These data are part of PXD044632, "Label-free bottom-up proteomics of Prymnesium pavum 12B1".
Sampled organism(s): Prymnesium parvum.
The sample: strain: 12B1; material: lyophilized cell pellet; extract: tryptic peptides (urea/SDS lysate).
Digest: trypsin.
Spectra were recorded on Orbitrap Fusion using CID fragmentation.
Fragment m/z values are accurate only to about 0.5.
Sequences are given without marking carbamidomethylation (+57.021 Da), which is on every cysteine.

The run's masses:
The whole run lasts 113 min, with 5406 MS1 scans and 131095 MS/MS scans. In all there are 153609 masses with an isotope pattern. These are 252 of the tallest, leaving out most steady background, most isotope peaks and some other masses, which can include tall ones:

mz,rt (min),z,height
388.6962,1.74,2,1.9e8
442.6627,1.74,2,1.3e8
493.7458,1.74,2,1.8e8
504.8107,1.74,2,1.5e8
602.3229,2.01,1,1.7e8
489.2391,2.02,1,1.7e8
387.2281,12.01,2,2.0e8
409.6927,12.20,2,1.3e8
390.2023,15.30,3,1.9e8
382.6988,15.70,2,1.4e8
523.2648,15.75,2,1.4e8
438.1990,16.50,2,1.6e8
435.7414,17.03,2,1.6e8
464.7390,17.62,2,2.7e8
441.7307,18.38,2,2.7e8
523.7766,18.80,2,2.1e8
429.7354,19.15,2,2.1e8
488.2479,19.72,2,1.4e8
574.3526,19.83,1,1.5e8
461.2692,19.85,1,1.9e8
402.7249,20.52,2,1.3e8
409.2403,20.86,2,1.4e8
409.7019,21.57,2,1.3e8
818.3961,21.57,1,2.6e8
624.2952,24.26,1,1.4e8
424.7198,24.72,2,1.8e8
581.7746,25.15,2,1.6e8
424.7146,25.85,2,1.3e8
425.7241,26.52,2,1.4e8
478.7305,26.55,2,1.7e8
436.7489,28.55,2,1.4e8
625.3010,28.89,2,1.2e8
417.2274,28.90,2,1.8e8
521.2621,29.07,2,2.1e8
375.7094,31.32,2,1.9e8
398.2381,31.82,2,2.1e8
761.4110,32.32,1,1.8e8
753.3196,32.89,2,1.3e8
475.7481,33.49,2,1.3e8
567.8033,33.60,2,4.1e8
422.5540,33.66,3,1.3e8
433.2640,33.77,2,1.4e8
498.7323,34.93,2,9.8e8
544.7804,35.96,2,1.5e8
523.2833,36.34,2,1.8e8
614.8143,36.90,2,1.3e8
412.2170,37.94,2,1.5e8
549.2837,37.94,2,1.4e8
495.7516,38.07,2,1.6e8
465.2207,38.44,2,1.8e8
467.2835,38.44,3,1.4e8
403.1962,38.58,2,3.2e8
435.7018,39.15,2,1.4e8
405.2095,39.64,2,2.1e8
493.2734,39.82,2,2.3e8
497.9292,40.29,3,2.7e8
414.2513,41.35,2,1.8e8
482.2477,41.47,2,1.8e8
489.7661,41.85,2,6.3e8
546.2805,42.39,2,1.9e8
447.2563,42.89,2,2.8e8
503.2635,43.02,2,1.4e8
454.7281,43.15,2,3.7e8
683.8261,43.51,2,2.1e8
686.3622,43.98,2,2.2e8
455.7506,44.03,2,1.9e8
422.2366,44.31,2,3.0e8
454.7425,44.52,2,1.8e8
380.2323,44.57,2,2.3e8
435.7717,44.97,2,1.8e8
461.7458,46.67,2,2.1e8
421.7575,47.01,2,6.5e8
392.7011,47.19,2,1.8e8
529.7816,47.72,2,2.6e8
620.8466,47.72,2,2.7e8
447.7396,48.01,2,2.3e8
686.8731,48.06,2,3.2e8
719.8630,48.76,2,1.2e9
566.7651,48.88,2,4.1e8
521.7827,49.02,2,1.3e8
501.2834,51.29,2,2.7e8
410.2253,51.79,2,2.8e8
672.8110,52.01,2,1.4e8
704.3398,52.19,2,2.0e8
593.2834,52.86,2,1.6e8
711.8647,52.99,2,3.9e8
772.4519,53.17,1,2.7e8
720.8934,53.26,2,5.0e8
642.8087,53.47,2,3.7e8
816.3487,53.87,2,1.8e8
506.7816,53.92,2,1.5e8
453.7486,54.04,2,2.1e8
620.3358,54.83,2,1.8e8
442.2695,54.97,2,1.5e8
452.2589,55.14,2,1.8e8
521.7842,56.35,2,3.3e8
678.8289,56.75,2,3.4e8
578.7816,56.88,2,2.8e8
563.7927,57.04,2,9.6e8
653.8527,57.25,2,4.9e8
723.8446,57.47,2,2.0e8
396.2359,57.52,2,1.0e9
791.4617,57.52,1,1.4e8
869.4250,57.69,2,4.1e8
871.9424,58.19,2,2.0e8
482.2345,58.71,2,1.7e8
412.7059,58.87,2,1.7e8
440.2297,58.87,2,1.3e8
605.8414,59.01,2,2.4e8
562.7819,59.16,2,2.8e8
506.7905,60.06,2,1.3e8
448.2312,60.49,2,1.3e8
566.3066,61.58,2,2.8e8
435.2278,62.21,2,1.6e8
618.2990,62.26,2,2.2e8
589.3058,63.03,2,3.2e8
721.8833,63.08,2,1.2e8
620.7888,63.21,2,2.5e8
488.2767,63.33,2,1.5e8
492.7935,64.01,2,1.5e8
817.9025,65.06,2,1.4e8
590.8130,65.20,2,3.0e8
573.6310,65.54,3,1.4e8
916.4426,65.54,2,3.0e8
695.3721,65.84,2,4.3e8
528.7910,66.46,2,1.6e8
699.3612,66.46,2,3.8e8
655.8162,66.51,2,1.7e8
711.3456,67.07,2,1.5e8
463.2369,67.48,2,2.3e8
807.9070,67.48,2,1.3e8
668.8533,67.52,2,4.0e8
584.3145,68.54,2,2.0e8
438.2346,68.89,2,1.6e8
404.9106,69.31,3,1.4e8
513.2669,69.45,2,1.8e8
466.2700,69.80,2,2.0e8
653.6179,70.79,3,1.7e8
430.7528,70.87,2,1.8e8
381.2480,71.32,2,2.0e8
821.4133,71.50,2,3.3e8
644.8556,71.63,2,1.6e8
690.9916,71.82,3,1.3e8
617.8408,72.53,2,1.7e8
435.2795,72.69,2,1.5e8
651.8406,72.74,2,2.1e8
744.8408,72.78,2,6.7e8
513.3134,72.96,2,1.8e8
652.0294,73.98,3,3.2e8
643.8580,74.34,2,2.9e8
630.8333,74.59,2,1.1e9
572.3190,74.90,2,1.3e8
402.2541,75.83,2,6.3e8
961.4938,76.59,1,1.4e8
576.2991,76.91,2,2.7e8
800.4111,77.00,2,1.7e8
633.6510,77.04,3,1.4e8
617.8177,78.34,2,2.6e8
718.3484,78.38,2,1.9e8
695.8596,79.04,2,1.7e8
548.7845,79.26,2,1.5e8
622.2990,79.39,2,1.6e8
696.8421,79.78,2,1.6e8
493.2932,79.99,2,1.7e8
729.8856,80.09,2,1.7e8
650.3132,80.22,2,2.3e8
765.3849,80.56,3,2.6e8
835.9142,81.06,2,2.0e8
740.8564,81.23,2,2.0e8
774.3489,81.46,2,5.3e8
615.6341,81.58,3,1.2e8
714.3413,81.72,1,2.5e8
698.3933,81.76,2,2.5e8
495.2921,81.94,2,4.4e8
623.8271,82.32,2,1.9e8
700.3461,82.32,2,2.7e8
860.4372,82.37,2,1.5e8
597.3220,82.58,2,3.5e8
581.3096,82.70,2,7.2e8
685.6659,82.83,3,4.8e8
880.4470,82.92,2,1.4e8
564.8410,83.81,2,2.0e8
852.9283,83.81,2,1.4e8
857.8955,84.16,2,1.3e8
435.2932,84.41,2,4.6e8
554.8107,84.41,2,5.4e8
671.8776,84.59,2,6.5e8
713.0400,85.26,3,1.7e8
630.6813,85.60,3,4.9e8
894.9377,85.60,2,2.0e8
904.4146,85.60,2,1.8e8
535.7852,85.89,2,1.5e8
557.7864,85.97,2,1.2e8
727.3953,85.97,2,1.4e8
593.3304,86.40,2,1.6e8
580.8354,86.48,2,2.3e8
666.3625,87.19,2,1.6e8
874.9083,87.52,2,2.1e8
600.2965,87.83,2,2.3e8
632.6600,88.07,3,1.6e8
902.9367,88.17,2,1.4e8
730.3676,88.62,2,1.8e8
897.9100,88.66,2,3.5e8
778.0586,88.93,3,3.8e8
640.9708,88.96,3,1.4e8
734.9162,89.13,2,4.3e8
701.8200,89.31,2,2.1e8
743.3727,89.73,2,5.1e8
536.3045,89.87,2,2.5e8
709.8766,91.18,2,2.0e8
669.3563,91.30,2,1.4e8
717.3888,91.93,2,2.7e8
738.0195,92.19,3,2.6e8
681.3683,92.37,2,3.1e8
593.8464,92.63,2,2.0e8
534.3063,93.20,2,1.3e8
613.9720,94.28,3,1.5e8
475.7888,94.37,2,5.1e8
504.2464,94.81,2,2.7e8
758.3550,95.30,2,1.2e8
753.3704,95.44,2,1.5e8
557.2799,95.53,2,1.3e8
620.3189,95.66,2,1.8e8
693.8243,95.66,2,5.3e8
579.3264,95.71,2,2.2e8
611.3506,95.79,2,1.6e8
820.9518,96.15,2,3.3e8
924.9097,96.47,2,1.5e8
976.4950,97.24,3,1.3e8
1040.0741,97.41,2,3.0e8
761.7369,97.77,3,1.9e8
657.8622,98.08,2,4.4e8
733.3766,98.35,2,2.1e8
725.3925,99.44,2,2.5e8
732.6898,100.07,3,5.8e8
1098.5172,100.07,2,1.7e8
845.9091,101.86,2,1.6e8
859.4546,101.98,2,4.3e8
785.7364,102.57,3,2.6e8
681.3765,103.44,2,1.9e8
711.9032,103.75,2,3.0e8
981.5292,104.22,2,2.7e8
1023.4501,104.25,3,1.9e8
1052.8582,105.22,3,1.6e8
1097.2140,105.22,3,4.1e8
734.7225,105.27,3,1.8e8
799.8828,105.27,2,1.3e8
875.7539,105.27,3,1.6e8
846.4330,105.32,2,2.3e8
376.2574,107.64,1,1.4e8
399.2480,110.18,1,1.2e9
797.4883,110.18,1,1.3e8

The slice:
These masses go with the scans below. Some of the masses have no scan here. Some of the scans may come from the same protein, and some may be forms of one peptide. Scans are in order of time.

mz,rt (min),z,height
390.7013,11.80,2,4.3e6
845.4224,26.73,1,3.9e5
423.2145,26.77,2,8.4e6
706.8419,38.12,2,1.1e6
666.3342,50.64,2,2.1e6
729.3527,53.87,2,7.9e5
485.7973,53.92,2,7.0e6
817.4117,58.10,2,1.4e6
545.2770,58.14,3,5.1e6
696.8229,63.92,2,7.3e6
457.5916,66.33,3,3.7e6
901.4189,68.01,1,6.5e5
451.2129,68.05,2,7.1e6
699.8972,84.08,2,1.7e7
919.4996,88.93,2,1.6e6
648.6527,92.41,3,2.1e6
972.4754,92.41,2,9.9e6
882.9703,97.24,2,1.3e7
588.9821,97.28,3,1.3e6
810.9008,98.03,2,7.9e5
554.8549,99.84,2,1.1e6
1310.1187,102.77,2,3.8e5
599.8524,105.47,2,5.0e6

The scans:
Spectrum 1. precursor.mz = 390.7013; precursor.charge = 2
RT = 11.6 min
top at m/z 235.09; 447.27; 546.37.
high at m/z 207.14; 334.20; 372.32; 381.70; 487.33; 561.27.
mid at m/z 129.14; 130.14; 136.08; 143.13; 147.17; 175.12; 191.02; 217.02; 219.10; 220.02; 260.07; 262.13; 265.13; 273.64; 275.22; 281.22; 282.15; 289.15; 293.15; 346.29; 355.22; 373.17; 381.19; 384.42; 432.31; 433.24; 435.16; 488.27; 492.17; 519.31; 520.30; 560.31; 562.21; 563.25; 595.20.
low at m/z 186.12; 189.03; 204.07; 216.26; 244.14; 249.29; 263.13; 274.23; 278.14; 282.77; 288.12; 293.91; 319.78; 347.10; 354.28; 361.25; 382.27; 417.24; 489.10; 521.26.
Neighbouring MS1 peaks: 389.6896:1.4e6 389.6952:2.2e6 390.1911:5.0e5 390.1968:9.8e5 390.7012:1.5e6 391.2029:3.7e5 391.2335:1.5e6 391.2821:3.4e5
Ranked matches:
1) AYVTNGR, 95%
Interpreted peaks:
| m/z | ion |
|---|---|
| 136.08 | imm(Y) |
| 175.12 | y1 |
| 207.14 | a2 |
| 235.09 | b2 |
| 334.20 | b3 |
| 346.29 | y3 |
| 381.70 | parent-H2O 2+ |
| 417.24 | b4-H2O |
| 435.16 | b4 |
| 447.27 | y4 |
| 546.37 | y5 |

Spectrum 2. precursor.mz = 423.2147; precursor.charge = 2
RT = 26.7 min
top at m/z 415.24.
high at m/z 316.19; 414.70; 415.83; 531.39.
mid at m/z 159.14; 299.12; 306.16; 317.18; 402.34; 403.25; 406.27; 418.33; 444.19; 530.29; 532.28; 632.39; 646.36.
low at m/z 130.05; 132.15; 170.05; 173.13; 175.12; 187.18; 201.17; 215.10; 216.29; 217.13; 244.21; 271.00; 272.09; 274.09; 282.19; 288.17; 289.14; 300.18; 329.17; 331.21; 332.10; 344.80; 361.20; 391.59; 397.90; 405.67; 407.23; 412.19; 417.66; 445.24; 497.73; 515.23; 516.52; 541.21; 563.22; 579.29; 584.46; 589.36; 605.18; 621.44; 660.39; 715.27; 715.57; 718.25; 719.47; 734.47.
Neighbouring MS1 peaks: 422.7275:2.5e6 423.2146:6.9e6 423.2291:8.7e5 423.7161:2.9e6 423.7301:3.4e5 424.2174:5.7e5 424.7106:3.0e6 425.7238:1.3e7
Ranked matches:
1) WEQAGVR, 95%
Interpreted peaks:
| m/z | ion |
|---|---|
| 175.12 | y1 |
| 288.17 | a2 |
| 316.19 | b2 |
| 331.21 | y3 |
| 402.34 | y4 |
| 414.70 | parent-H2O 2+ |
| 444.19 | b3 |
| 445.24 | b3 isotope |
| 530.29 | y5 |

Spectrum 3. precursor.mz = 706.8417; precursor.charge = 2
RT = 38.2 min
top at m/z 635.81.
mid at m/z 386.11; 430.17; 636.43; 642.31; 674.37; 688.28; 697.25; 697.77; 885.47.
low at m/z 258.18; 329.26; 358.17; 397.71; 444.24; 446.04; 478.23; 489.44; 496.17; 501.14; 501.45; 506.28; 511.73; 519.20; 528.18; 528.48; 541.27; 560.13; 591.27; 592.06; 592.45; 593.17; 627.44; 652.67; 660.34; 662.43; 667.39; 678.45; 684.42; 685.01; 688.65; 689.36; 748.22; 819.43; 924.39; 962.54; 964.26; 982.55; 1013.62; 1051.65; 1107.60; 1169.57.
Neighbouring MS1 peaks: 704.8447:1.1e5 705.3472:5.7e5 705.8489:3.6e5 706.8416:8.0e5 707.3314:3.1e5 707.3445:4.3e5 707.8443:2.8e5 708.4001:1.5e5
Ranked matches:
1) AAPCQPAIDASSPK, 90%
Interpreted peaks:
| m/z | ion |
|---|---|
| 528.18 | b5 |
| 635.81 | y12 2+ |
| 678.45 | b7-H2O |
| 697.77 | parent-H2O 2+ |
| 885.47 | y9 |
| 1013.62 | y10 |

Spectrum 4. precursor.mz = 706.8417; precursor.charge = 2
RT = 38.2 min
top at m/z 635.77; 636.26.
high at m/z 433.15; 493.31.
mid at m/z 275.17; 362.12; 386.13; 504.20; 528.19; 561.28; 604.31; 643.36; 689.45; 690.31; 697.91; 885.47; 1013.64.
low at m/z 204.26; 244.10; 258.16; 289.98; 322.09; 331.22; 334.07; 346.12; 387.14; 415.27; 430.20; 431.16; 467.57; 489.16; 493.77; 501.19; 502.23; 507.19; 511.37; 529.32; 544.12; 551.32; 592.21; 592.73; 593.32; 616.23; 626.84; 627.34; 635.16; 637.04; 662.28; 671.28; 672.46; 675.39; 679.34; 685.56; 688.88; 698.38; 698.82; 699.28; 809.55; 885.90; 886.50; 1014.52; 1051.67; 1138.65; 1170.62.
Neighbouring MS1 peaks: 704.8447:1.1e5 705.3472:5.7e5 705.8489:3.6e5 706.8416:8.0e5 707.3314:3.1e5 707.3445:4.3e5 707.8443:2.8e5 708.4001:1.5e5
The same precursor as scan 3 and at about the same time. The peaks in common include scan 3's b5, y9, y10 and y12 2+.
Ranked matches:
1) AAPCQPAIDASSPK, 99%
Interpreted peaks:
| m/z | ion |
|---|---|
| 528.19 | b5 |
| 529.32 | b5 isotope |
| 604.31 | y6 |
| 635.77 | y12 2+ |
| 697.91 | parent-H2O 2+ |
| 885.47 | y9 |
| 1013.64 | y10 |
| 1014.52 | y10 isotope |

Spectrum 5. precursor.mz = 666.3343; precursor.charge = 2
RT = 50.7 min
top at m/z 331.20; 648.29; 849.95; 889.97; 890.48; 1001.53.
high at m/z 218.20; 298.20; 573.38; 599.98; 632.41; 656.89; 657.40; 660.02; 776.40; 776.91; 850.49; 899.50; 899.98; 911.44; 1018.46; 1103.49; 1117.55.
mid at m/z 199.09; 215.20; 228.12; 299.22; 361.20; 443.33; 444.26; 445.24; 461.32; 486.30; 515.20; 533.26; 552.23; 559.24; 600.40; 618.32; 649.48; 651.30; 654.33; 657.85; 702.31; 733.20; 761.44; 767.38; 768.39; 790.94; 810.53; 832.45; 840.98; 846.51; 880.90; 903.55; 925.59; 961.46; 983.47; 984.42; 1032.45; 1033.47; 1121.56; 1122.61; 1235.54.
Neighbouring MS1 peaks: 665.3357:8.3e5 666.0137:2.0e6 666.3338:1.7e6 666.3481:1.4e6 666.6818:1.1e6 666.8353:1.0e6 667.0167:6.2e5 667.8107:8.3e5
Ranked matches:
1) TLVDSNEEIPSK, 99%
Interpreted peaks:
| m/z | ion |
|---|---|
| 215.20 | b2 |
| 331.20 | y3 |
| 443.33 | y8-H2O 2+ |
| 444.26 | y4 |
| 559.24 | y10 2+ |
| 573.38 | y5 |
| 656.89 | parent-H2O 2+ |
| 702.31 | y6 |
| 903.55 | y8 |
| 983.47 | b9-H2O |
| 1001.53 | b9 |
| 1018.46 | y9 |
| 1117.55 | y10 |

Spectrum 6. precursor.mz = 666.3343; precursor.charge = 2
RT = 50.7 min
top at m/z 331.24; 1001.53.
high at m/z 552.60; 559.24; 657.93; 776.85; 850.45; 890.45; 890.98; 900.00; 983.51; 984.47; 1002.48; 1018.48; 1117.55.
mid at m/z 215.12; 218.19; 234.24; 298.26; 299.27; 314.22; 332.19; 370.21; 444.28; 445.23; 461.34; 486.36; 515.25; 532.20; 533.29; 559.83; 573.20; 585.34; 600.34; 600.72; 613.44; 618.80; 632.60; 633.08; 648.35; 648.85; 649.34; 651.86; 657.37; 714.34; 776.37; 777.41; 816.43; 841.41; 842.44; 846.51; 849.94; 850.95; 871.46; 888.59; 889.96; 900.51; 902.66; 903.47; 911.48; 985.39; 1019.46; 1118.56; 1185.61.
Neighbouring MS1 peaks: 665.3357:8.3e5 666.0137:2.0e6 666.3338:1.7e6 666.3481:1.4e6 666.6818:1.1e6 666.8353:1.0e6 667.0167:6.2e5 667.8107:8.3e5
Same precursor as scan 5 and at about the same time. Recurring here: scan 5's b9, y3, y4, y5, y8, y9, y10 and y10 2+.
Ranked matches:
1) TLVDSNEEIPSK, 99%
Interpreted peaks:
| m/z | ion |
|---|---|
| 215.12 | b2 |
| 234.24 | y2 |
| 331.24 | y3 |
| 444.28 | y4 |
| 559.24 | y10 2+ |
| 573.20 | y5 |
| 613.44 | b6-NH3 |
| 657.37 | parent-H2O 2+ |
| 816.43 | y7 |
| 871.46 | b8-NH3 |
| 903.47 | y8 |
| 983.51 | b9-H2O |
| 1001.53 | b9 |
| 1002.48 | b9 isotope |
| 1018.48 | y9 |
| 1019.46 | y9 isotope |
| 1117.55 | y10 |
| 1118.56 | y10 isotope |
| 1185.61 | b11 |

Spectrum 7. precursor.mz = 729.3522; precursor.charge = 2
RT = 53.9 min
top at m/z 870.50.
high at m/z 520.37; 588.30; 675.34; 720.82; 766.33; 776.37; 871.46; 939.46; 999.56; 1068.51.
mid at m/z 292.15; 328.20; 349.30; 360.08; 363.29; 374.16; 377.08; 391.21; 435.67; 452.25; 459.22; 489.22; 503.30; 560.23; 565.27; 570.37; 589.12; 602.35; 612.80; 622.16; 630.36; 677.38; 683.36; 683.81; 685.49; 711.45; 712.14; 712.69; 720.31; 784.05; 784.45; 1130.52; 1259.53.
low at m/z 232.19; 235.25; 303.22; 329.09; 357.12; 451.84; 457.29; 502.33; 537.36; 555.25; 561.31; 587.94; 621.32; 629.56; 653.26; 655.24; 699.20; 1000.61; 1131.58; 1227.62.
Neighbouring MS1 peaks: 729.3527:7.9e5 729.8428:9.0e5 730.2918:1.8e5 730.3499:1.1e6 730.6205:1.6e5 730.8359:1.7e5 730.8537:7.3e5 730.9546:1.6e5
Ranked matches:
1) VVEMEPGNVEAAGR, 99%
Interpreted peaks:
| m/z | ion |
|---|---|
| 232.19 | y2 |
| 303.22 | y3 |
| 328.20 | b3 |
| 357.12 | y4-NH3 |
| 374.16 | y4 |
| 459.22 | b4 |
| 503.30 | y5 |
| 560.23 | a5 |
| 570.37 | b5-H2O |
| 588.30 | b5 |
| 589.12 | b5 isotope |
| 602.35 | y6 |
| 630.36 | y12 2+ |
| 720.31 | parent-H2O 2+ |
| 870.50 | y9 |
| 871.46 | y9 isotope |
| 999.56 | y10 |
| 1000.61 | y10 isotope |
| 1130.52 | y11 |
| 1131.58 | y11 isotope |
| 1259.53 | y12 |

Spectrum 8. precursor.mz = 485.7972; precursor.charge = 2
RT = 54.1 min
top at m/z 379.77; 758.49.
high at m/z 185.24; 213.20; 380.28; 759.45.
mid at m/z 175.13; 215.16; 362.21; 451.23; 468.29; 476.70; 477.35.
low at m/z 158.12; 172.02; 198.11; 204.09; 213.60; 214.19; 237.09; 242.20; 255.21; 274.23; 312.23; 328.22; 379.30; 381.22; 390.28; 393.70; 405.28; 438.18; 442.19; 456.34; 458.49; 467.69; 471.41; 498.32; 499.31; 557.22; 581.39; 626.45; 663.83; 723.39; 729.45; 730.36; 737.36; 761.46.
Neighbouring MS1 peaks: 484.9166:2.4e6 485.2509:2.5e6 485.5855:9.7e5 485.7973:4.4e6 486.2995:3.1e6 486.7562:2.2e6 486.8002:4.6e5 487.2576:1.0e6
Ranked matches:
1) VLPASLGVSK, 98%
Interpreted peaks:
| m/z | ion |
|---|---|
| 185.24 | a2 |
| 213.20 | b2 |
| 379.77 | y8 2+ |
| 468.29 | b5 |
| 737.36 | b8 |
| 758.49 | y8 |
| 759.45 | y8 isotope |

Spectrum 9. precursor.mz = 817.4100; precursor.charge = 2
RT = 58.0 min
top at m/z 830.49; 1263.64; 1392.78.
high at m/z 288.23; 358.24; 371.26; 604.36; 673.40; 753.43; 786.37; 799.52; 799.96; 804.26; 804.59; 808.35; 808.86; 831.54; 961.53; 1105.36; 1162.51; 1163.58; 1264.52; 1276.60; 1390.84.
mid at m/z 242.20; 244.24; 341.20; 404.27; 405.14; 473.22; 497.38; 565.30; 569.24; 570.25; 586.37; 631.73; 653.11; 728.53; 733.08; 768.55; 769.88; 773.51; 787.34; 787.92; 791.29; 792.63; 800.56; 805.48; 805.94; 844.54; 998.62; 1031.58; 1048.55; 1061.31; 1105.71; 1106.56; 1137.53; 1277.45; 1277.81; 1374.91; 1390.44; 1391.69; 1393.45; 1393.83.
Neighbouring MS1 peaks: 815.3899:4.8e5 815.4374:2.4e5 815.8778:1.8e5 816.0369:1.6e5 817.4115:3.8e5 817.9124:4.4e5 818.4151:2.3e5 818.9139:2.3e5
Ranked matches:
1) LKETGGSMPEFVNPK, 99%
Interpreted peaks:
| m/z | ion |
|---|---|
| 242.20 | b2 |
| 244.24 | y2 |
| 341.20 | y3-NH3 |
| 358.24 | y3 |
| 371.26 | b3 |
| 569.24 | b6-NH3 |
| 586.37 | b6 |
| 604.36 | y5 |
| 673.40 | b7 |
| 786.37 | b8-H2O |
| 808.35 | parent-H2O 2+ |
| 830.49 | y7 |
| 831.54 | y7 isotope |
| 961.53 | y8 |
| 1048.55 | y9 |
| 1105.71 | y10 |
| 1106.56 | y10 isotope |
| 1162.51 | y11 |
| 1163.58 | y11 isotope |
| 1263.64 | y12 |
| 1264.52 | y12 isotope |
| 1276.60 | b12 |
| 1277.45 | b12 isotope |
| 1390.84 | b13 |
| 1391.69 | b13 isotope |
| 1392.78 | y13 |

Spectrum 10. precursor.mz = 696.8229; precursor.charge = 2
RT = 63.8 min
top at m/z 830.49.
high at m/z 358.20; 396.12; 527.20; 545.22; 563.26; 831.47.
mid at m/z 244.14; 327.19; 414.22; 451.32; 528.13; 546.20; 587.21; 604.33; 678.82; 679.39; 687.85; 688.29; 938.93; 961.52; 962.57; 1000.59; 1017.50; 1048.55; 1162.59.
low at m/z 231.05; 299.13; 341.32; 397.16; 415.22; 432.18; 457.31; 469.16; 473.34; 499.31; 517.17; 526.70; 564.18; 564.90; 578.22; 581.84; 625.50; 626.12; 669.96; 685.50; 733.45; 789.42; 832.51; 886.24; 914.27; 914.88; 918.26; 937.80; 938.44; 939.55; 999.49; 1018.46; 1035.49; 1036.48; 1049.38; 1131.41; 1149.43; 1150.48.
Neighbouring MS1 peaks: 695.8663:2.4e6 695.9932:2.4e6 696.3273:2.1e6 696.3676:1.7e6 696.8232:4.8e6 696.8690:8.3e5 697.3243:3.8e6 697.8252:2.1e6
Relative to scan 9, the neutral mass is about 241.17 Da lighter. Recurring here: that scan's y2, y3, y5, y7, y8, y9 and y11. Moved by the same mass: that scan's b7 to 432.18 (b5 here), b12 to 1035.49 (b10 here), b13 to 1149.43 (b11 here).
Ranked matches:
1) ETGGSMPEFVNPK, 99%
Interpreted peaks:
| m/z | ion |
|---|---|
| 244.14 | y2 |
| 327.19 | b4-H2O |
| 358.20 | y3 |
| 414.22 | b5-H2O |
| 432.18 | b5 |
| 457.31 | y4 |
| 545.22 | b6-H2O |
| 546.20 | b6-H2O isotope |
| 563.26 | b6 |
| 564.18 | b6 isotope |
| 581.84 | y11 2+ |
| 604.33 | y5 |
| 687.85 | parent-H2O 2+ |
| 830.49 | y7 |
| 831.47 | y7 isotope |
| 961.52 | y8 |
| 962.57 | y8 isotope |
| 1017.50 | b10-H2O |
| 1035.49 | b10 |
| 1048.55 | y9 |
| 1049.38 | y9 isotope |
| 1131.41 | b11-H2O |
| 1149.43 | b11 |
| 1162.59 | y11 |

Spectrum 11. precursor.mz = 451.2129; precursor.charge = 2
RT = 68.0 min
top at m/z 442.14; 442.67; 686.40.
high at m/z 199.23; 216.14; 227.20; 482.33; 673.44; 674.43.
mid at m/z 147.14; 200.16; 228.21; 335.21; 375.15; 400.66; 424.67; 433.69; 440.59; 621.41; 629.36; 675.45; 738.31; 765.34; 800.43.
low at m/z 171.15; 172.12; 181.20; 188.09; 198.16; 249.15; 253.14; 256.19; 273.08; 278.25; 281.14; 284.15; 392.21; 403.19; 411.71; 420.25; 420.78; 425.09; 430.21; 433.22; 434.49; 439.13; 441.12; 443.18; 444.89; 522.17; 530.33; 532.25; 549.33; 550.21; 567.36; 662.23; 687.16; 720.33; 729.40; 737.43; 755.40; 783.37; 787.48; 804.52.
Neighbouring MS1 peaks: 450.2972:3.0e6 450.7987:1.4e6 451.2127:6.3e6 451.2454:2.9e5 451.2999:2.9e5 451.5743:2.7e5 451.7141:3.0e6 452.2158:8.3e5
Ranked matches:
1) TNGFFGMK, 99%
Interpreted peaks:
| m/z | ion |
|---|---|
| 147.14 | y1 |
| 188.09 | a2 |
| 198.16 | b2-H2O |
| 199.23 | b2-NH3 |
| 216.14 | b2 |
| 273.08 | b3 |
| 278.25 | y2 |
| 335.21 | y3 |
| 403.19 | b4-NH3 |
| 420.25 | b4 |
| 442.67 | parent-H2O 2+ |
| 482.33 | y4 |
| 549.33 | b5-H2O |
| 550.21 | b5-NH3 |
| 629.36 | y5 |
| 686.40 | y6 |
| 738.31 | b7-NH3 |
| 755.40 | b7 |
| 783.37 | y7-NH3 |
| 800.43 | y7 |

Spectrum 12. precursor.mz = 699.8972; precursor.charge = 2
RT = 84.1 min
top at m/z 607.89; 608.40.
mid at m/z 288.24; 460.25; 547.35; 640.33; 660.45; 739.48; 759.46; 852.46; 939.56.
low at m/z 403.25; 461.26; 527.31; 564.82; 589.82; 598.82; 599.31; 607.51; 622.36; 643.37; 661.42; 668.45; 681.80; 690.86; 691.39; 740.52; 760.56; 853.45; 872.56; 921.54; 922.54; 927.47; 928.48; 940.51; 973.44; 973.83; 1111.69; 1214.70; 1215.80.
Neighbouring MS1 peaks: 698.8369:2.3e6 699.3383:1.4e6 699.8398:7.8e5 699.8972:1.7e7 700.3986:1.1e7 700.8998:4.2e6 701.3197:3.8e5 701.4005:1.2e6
Ranked matches:
1) LAPGSTLVLSGDLR, 99%
Interpreted peaks:
| m/z | ion |
|---|---|
| 288.24 | y2 |
| 403.25 | y3 |
| 460.25 | y4 |
| 461.26 | y4 isotope |
| 527.31 | b6 |
| 547.35 | y5 |
| 598.82 | y12-H2O 2+ |
| 607.89 | y12 2+ |
| 622.36 | b7-H2O |
| 640.33 | b7 |
| 660.45 | y6 |
| 661.42 | y6 isotope |
| 690.86 | parent-H2O 2+ |
| 739.48 | b8 |
| 740.52 | b8 isotope |
| 759.46 | y7 |
| 760.56 | y7 isotope |
| 852.46 | b9 |
| 853.45 | b9 isotope |
| 872.56 | y8 |
| 921.54 | b10-H2O |
| 922.54 | b10-H2O isotope |
| 939.56 | b10 |
| 940.51 | b10 isotope |
| 1111.69 | b12 |
| 1214.70 | y12 |
| 1215.80 | y12 isotope |

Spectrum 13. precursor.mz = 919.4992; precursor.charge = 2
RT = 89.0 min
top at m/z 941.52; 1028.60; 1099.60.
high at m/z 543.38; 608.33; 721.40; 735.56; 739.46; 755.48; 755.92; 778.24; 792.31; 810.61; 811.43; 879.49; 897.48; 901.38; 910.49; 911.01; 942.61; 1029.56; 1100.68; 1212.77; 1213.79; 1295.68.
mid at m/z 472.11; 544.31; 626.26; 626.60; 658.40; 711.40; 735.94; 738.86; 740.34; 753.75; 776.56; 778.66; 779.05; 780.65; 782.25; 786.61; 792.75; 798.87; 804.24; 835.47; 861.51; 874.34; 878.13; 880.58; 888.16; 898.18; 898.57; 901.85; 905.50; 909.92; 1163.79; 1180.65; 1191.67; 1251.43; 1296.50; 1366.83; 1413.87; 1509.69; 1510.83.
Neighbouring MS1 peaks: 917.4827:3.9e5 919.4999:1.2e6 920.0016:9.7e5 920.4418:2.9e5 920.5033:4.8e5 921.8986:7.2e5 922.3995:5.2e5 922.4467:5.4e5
Ranked matches:
1) AGLSPSLIASPSVDAPISR, 99%
Interpreted peaks:
| m/z | ion |
|---|---|
| 543.38 | y5 |
| 544.31 | y5 isotope |
| 608.33 | b7-H2O |
| 626.26 | b7 |
| 658.40 | y6 |
| 711.40 | a8 |
| 721.40 | b8-H2O |
| 739.46 | b8 |
| 740.34 | b8 isotope |
| 755.48 | y15 2+ |
| 798.87 | y16 2+ |
| 810.61 | b9 |
| 811.43 | b9 isotope |
| 879.49 | b10-H2O |
| 880.58 | b10-H2O isotope |
| 897.48 | b10 |
| 910.49 | parent-H2O 2+ |
| 941.52 | y9 |
| 942.61 | y9 isotope |
| 1028.60 | y10 |
| 1029.56 | y10 isotope |
| 1099.60 | y11 |
| 1100.68 | y11 isotope |
| 1180.65 | b13 |
| 1212.77 | y12 |
| 1213.79 | y12 isotope |
| 1295.68 | b14 |
| 1296.50 | b14 isotope |
| 1366.83 | b15 |

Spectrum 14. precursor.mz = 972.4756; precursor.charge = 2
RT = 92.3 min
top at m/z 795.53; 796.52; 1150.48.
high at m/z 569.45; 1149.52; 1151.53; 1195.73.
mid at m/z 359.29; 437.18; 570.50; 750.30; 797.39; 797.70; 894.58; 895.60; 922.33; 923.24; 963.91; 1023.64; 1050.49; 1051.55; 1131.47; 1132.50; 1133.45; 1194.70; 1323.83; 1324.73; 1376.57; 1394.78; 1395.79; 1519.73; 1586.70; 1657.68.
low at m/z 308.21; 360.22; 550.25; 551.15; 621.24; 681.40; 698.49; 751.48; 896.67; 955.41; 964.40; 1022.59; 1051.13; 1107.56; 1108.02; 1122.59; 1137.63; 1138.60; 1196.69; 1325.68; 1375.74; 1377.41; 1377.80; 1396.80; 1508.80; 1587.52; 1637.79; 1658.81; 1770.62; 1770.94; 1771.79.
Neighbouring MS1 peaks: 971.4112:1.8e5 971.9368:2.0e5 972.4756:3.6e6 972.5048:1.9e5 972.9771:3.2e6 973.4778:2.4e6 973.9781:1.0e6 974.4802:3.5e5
Ranked matches:
1) FCEIAEGDQVPEPLAIR, 99%
Interpreted peaks:
| m/z | ion |
|---|---|
| 308.21 | b2 |
| 359.29 | y3 |
| 360.22 | y3 isotope |
| 437.18 | b3 |
| 550.25 | b4 |
| 569.45 | y5 |
| 621.24 | b5 |
| 681.40 | y6-NH3 |
| 698.49 | y6 |
| 750.30 | b6 |
| 751.48 | b6 isotope |
| 795.53 | y7 |
| 894.58 | y8 |
| 922.33 | b8 |
| 1022.59 | y9 |
| 1050.49 | b9 |
| 1131.47 | b10-H2O |
| 1132.50 | b10-NH3 |
| 1133.45 | b10-NH3 isotope |
| 1137.63 | y10 |
| 1149.52 | b10 |
| 1194.70 | y11 |
| 1323.83 | y12 |
| 1375.74 | b12 |
| 1394.78 | y13 |

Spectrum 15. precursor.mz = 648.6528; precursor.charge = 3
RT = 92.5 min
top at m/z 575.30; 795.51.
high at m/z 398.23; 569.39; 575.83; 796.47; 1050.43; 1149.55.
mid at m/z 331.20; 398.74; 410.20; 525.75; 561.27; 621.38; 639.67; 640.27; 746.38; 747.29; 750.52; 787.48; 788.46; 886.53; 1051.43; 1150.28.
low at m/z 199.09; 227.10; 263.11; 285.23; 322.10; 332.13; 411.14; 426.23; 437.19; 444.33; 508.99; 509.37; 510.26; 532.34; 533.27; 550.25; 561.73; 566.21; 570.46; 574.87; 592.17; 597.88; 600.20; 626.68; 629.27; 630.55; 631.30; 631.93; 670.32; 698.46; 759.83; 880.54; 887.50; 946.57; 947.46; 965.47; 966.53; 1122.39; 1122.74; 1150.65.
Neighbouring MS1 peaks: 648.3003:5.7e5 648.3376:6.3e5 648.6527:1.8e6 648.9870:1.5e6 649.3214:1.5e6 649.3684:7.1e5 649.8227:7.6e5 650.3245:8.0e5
Same neutral mass as scan 14, in a different charge state and at about the same time. The peaks in common include that scan's b4, b5, b6, b9, b10, y5, y6 and y7.
Ranked matches:
1) FCEIAEGDQVPEPLAIR, 99%
Interpreted peaks:
| m/z | ion |
|---|---|
| 398.23 | y7 2+ |
| 437.19 | b3 |
| 525.75 | b9 2+ |
| 532.34 | b4-H2O |
| 550.25 | b4 |
| 569.39 | y5 |
| 570.46 | y5 isotope |
| 575.30 | b10 2+ |
| 597.88 | y11 2+ |
| 621.38 | b5 |
| 698.46 | y6 |
| 750.52 | b6 |
| 795.51 | y7 |
| 796.47 | y7 isotope |
| 1050.43 | b9 |
| 1051.43 | b9 isotope |
| 1149.55 | b10 |

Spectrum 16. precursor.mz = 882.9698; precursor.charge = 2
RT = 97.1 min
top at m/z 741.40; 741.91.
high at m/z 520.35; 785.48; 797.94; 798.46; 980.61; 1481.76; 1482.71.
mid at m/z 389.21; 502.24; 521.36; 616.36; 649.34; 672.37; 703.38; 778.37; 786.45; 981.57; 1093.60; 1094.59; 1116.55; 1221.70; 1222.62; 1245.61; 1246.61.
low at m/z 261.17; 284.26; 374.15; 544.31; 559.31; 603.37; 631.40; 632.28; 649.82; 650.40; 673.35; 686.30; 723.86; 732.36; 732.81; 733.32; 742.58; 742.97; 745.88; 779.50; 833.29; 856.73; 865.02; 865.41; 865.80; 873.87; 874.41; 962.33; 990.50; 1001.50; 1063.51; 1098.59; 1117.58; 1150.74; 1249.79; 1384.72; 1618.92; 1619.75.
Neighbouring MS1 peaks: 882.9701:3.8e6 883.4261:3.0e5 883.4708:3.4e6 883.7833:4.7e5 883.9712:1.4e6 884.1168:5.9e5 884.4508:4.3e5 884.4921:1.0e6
Ranked matches:
1) VALPYQITTEEPYLK, 99%
Interpreted peaks:
| m/z | ion |
|---|---|
| 284.26 | b3 |
| 502.24 | y4-H2O |
| 520.35 | y4 |
| 521.36 | y4 isotope |
| 544.31 | b5 |
| 631.40 | y5-H2O |
| 649.34 | y5 |
| 672.37 | b6 |
| 673.35 | b6 isotope |
| 741.40 | y12 2+ |
| 778.37 | y6 |
| 779.50 | y6 isotope |
| 785.48 | b7 |
| 786.45 | b7 isotope |
| 797.94 | y13 2+ |
| 980.61 | y8 |
| 981.57 | y8 isotope |
| 1093.60 | y9 |
| 1094.59 | y9 isotope |
| 1098.59 | b10-H2O |
| 1116.55 | b10 |
| 1117.58 | b10 isotope |
| 1221.70 | y10 |
| 1222.62 | y10 isotope |
| 1245.61 | b11 |
| 1246.61 | b11 isotope |
| 1384.72 | y11 |
| 1481.76 | y12 |
| 1482.71 | y12 isotope |
| 1618.92 | b14 |
| 1619.75 | b14 isotope |

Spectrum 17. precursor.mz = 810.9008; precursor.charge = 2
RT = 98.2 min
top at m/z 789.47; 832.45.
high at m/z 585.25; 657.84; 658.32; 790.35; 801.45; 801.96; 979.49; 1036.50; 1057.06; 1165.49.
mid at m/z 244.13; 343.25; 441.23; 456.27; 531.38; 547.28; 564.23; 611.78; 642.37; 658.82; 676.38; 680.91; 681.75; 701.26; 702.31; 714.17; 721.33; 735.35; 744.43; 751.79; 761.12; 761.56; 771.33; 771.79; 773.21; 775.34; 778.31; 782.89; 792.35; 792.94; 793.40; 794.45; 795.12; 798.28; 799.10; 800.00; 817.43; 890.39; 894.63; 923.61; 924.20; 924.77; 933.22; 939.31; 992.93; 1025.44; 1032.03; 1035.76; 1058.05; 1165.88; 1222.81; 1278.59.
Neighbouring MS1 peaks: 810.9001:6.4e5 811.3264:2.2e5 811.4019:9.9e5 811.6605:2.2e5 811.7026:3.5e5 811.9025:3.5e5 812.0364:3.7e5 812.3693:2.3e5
Ranked matches:
1) GWVLEGFPSTATEAR, 99%
Interpreted peaks:
| m/z | ion |
|---|---|
| 244.13 | b2 |
| 343.25 | b3 |
| 456.27 | b4 |
| 547.28 | y5 |
| 585.25 | b5 |
| 642.37 | b6 |
| 735.35 | y7 |
| 771.33 | b7-H2O |
| 789.47 | b7 |
| 790.35 | b7 isotope |
| 801.96 | parent-H2O 2+ |
| 832.45 | y8 |
| 979.49 | y9 |
| 1036.50 | y10 |
| 1165.49 | y11 |
| 1278.59 | y12 |

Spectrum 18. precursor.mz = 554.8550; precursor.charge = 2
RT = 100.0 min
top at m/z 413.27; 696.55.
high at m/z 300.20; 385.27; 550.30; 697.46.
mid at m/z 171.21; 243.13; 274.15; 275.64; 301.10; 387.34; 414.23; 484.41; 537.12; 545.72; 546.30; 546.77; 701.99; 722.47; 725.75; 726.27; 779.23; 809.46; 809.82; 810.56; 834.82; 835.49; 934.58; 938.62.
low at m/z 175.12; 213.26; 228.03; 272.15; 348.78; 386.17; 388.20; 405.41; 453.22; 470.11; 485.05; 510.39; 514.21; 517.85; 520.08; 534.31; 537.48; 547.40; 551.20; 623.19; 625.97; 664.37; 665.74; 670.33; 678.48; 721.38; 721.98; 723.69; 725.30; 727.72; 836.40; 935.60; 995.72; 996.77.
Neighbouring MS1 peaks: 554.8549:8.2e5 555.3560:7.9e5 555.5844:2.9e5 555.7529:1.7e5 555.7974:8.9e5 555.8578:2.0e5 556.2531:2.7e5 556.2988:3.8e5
Ranked matches:
1) LGELPLVLVR, 99%
Interpreted peaks:
| m/z | ion |
|---|---|
| 171.21 | b2 |
| 175.12 | y1 |
| 272.15 | a3 |
| 274.15 | y2 |
| 300.20 | b3 |
| 348.78 | y6 2+ |
| 385.27 | a4 |
| 387.34 | y3 |
| 388.20 | y3 isotope |
| 413.27 | b4 |
| 414.23 | b4 isotope |
| 510.39 | b5 |
| 678.48 | y6-H2O |
| 696.55 | y6 |
| 697.46 | y6 isotope |
| 722.47 | b7 |
| 835.49 | b8 |
| 836.40 | b8 isotope |
| 934.58 | b9 |
| 935.60 | b9 isotope |
| 938.62 | y8 |
| 995.72 | y9 |

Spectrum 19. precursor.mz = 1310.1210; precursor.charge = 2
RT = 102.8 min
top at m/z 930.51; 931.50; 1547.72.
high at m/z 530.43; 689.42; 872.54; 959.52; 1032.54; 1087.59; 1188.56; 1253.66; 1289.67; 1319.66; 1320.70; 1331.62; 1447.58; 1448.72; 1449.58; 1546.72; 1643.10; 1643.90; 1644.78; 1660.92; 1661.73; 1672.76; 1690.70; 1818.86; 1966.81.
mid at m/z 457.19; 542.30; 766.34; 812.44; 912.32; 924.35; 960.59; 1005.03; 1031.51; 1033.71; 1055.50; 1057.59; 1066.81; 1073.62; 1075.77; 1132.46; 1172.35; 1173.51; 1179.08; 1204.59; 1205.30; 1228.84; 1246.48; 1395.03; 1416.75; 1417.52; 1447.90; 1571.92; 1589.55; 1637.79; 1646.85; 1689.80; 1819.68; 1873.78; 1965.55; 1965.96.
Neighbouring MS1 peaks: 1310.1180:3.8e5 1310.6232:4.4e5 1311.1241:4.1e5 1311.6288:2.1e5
Ranked matches:
1) GISNADCELIVEDATTPSSELIER, 90%
Interpreted peaks:
| m/z | ion |
|---|---|
| 530.43 | y4 |
| 930.51 | y8 |
| 1031.51 | y9 |
| 1055.50 | b10-H2O |
| 1073.62 | b10 |
| 1132.46 | y10 |
| 1172.35 | b11 |
| 1416.75 | b13 |
| 1447.58 | y13 |
| 1546.72 | y14 |
| 1672.76 | b16-NH3 |
| 1689.80 | b16 |
| 1873.78 | b18 |

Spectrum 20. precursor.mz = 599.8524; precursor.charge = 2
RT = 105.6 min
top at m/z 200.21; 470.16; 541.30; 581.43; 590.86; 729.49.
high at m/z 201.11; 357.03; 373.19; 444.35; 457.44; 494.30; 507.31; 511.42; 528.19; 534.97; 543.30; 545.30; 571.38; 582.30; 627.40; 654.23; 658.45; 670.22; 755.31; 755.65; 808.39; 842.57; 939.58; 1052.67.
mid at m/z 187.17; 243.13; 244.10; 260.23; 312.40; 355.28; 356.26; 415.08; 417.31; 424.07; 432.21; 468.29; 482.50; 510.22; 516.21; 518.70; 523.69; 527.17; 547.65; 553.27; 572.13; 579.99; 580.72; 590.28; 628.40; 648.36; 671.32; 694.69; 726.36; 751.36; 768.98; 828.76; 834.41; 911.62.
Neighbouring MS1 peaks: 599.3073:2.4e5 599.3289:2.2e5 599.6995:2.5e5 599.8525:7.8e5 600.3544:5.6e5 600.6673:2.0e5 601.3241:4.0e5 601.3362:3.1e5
Ranked matches:
1) (ac)-ADQLALTALLK, 99%
Interpreted peaks:
| m/z | ion |
|---|---|
| 243.13 | y2-NH3 |
| 260.23 | y2 |
| 355.28 | y3-H2O |
| 356.26 | y3-NH3 or y7-H2O 2+ |
| 357.03 | b3 |
| 373.19 | y3 |
| 444.35 | y4 |
| 470.16 | b4 |
| 541.30 | b5 |
| 543.30 | y10 2+ |
| 545.30 | y5 |
| 590.86 | parent-H2O 2+ |
| 654.23 | b6 |
| 658.45 | y6 |
| 729.49 | y7 |
| 755.31 | b7 |
| 808.39 | b8-H2O |
| 842.57 | y8 |
| 939.58 | b9 |
| 1052.67 | b10 |

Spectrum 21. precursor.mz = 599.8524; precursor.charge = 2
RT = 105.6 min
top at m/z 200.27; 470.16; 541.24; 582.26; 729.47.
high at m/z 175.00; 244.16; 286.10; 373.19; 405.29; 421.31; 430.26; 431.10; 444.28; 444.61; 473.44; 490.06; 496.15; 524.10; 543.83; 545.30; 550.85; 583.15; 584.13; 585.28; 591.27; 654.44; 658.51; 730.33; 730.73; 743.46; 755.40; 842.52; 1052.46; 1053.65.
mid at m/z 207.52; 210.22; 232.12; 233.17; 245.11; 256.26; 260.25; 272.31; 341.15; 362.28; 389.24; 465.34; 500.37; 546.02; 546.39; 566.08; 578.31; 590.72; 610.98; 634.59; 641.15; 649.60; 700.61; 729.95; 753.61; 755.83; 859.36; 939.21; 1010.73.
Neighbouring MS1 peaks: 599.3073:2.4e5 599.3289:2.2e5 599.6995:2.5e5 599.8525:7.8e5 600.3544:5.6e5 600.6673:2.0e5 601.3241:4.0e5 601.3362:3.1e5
The same precursor as scan 20 and at about the same time. Shared peaks include that scan's b10, y2, y3, y4, y5, y6, y7 and y8.
Ranked matches:
1) (ac)-ADQLALTALLK, 99%
Interpreted peaks:
| m/z | ion |
|---|---|
| 260.25 | y2 |
| 373.19 | y3 |
| 444.28 | y4 |
| 470.16 | b4 |
| 541.24 | b5 |
| 545.30 | y5 |
| 590.72 | parent-H2O 2+ |
| 654.44 | b6 |
| 658.51 | y6 |
| 729.47 | y7 |
| 755.40 | b7 |
| 842.52 | y8 |
| 1052.46 | b10 |
| 1053.65 | b10 isotope |

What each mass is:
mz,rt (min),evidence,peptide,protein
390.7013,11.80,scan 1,AYVTNGR,UTP-monosaccharide-1-phosphate uridylyltransferase (A0AB34IZT6)
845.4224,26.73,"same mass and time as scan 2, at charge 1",WEQAGVR,UTP-monosaccharide-1-phosphate uridylyltransferase (A0AB34IZT6)
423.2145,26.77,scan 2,WEQAGVR,UTP-monosaccharide-1-phosphate uridylyltransferase (A0AB34IZT6)
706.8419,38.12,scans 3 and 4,AAPCQPAIDASSPK,LamG-like jellyroll fold domain-containing protein (A0AB34JEY6)
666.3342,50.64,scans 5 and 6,TLVDSNEEIPSK,Adenylate kinase (A0AB34JBK0)
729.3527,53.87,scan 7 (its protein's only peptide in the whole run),VVEMEPGNVEAAGR,Uncharacterized protein (A0AB34J6K5) (rests on one peptide)
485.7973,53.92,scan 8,VLPASLGVSK,UTP-monosaccharide-1-phosphate uridylyltransferase (A0AB34IZT6)
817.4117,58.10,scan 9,LKETGGSMPEFVNPK,UTP-monosaccharide-1-phosphate uridylyltransferase (A0AB34IZT6)
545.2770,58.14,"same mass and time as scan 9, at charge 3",LKETGGSMPEFVNPK,UTP-monosaccharide-1-phosphate uridylyltransferase (A0AB34IZT6)
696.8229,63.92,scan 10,ETGGSMPEFVNPK,UTP-monosaccharide-1-phosphate uridylyltransferase (A0AB34IZT6)
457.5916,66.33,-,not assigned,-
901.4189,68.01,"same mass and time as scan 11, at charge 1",TNGFFGMK,UTP-monosaccharide-1-phosphate uridylyltransferase (A0AB34IZT6)
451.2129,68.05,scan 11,TNGFFGMK,UTP-monosaccharide-1-phosphate uridylyltransferase (A0AB34IZT6)
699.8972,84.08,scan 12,LAPGSTLVLSGDLR,UTP-monosaccharide-1-phosphate uridylyltransferase (A0AB34IZT6)
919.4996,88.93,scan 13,AGLSPSLIASPSVDAPISR,LamG-like jellyroll fold domain-containing protein (A0AB34JEY6)
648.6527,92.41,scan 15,FCEIAEGDQVPEPLAIR,UTP-monosaccharide-1-phosphate uridylyltransferase (A0AB34IZT6)
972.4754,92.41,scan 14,FCEIAEGDQVPEPLAIR,UTP-monosaccharide-1-phosphate uridylyltransferase (A0AB34IZT6)
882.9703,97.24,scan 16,VALPYQITTEEPYLK,UTP-monosaccharide-1-phosphate uridylyltransferase (A0AB34IZT6)
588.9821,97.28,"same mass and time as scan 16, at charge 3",VALPYQITTEEPYLK,UTP-monosaccharide-1-phosphate uridylyltransferase (A0AB34IZT6)
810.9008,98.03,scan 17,GWVLEGFPSTATEAR,Adenylate kinase (A0AB34JBK0)
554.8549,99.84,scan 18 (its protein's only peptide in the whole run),LGELPLVLVR,Glycoside hydrolase family 31 protein (A0AB34JXT5) (rests on one peptide)
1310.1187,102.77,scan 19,GISNADCELIVEDATTPSSELIER,Adenylate kinase (A0AB34JBK0)
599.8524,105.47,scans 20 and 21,(ac)-ADQLALTALLK,UTP-monosaccharide-1-phosphate uridylyltransferase (A0AB34IZT6)

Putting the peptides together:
- Scans 1, 2, 8, 9, 10, 11, 12, 14, 15, 16, 20 and 21: 10 peptides of UTP-monosaccharide-1-phosphate uridylyltransferase (AB1Y20_004772, A0AB34IZT6). These scans cover residues 2-12, 53-59, 126-140, 183-190, 245-251, 266-275, 358-372, 504-517 and 554-570 of its 597 residues.
- Scans 3, 4 and 13: 2 peptides of LamG-like jellyroll fold domain-containing protein (AB1Y20_022121, A0AB34JEY6). These scans cover residues 302-334 of its 409 residues.
- Scans 5, 6, 17 and 19: 3 peptides of Adenylate kinase (AB1Y20_022915, A0AB34JBK0). These scans cover residues 103-114, 133-147 and 446-469 of its 477 residues.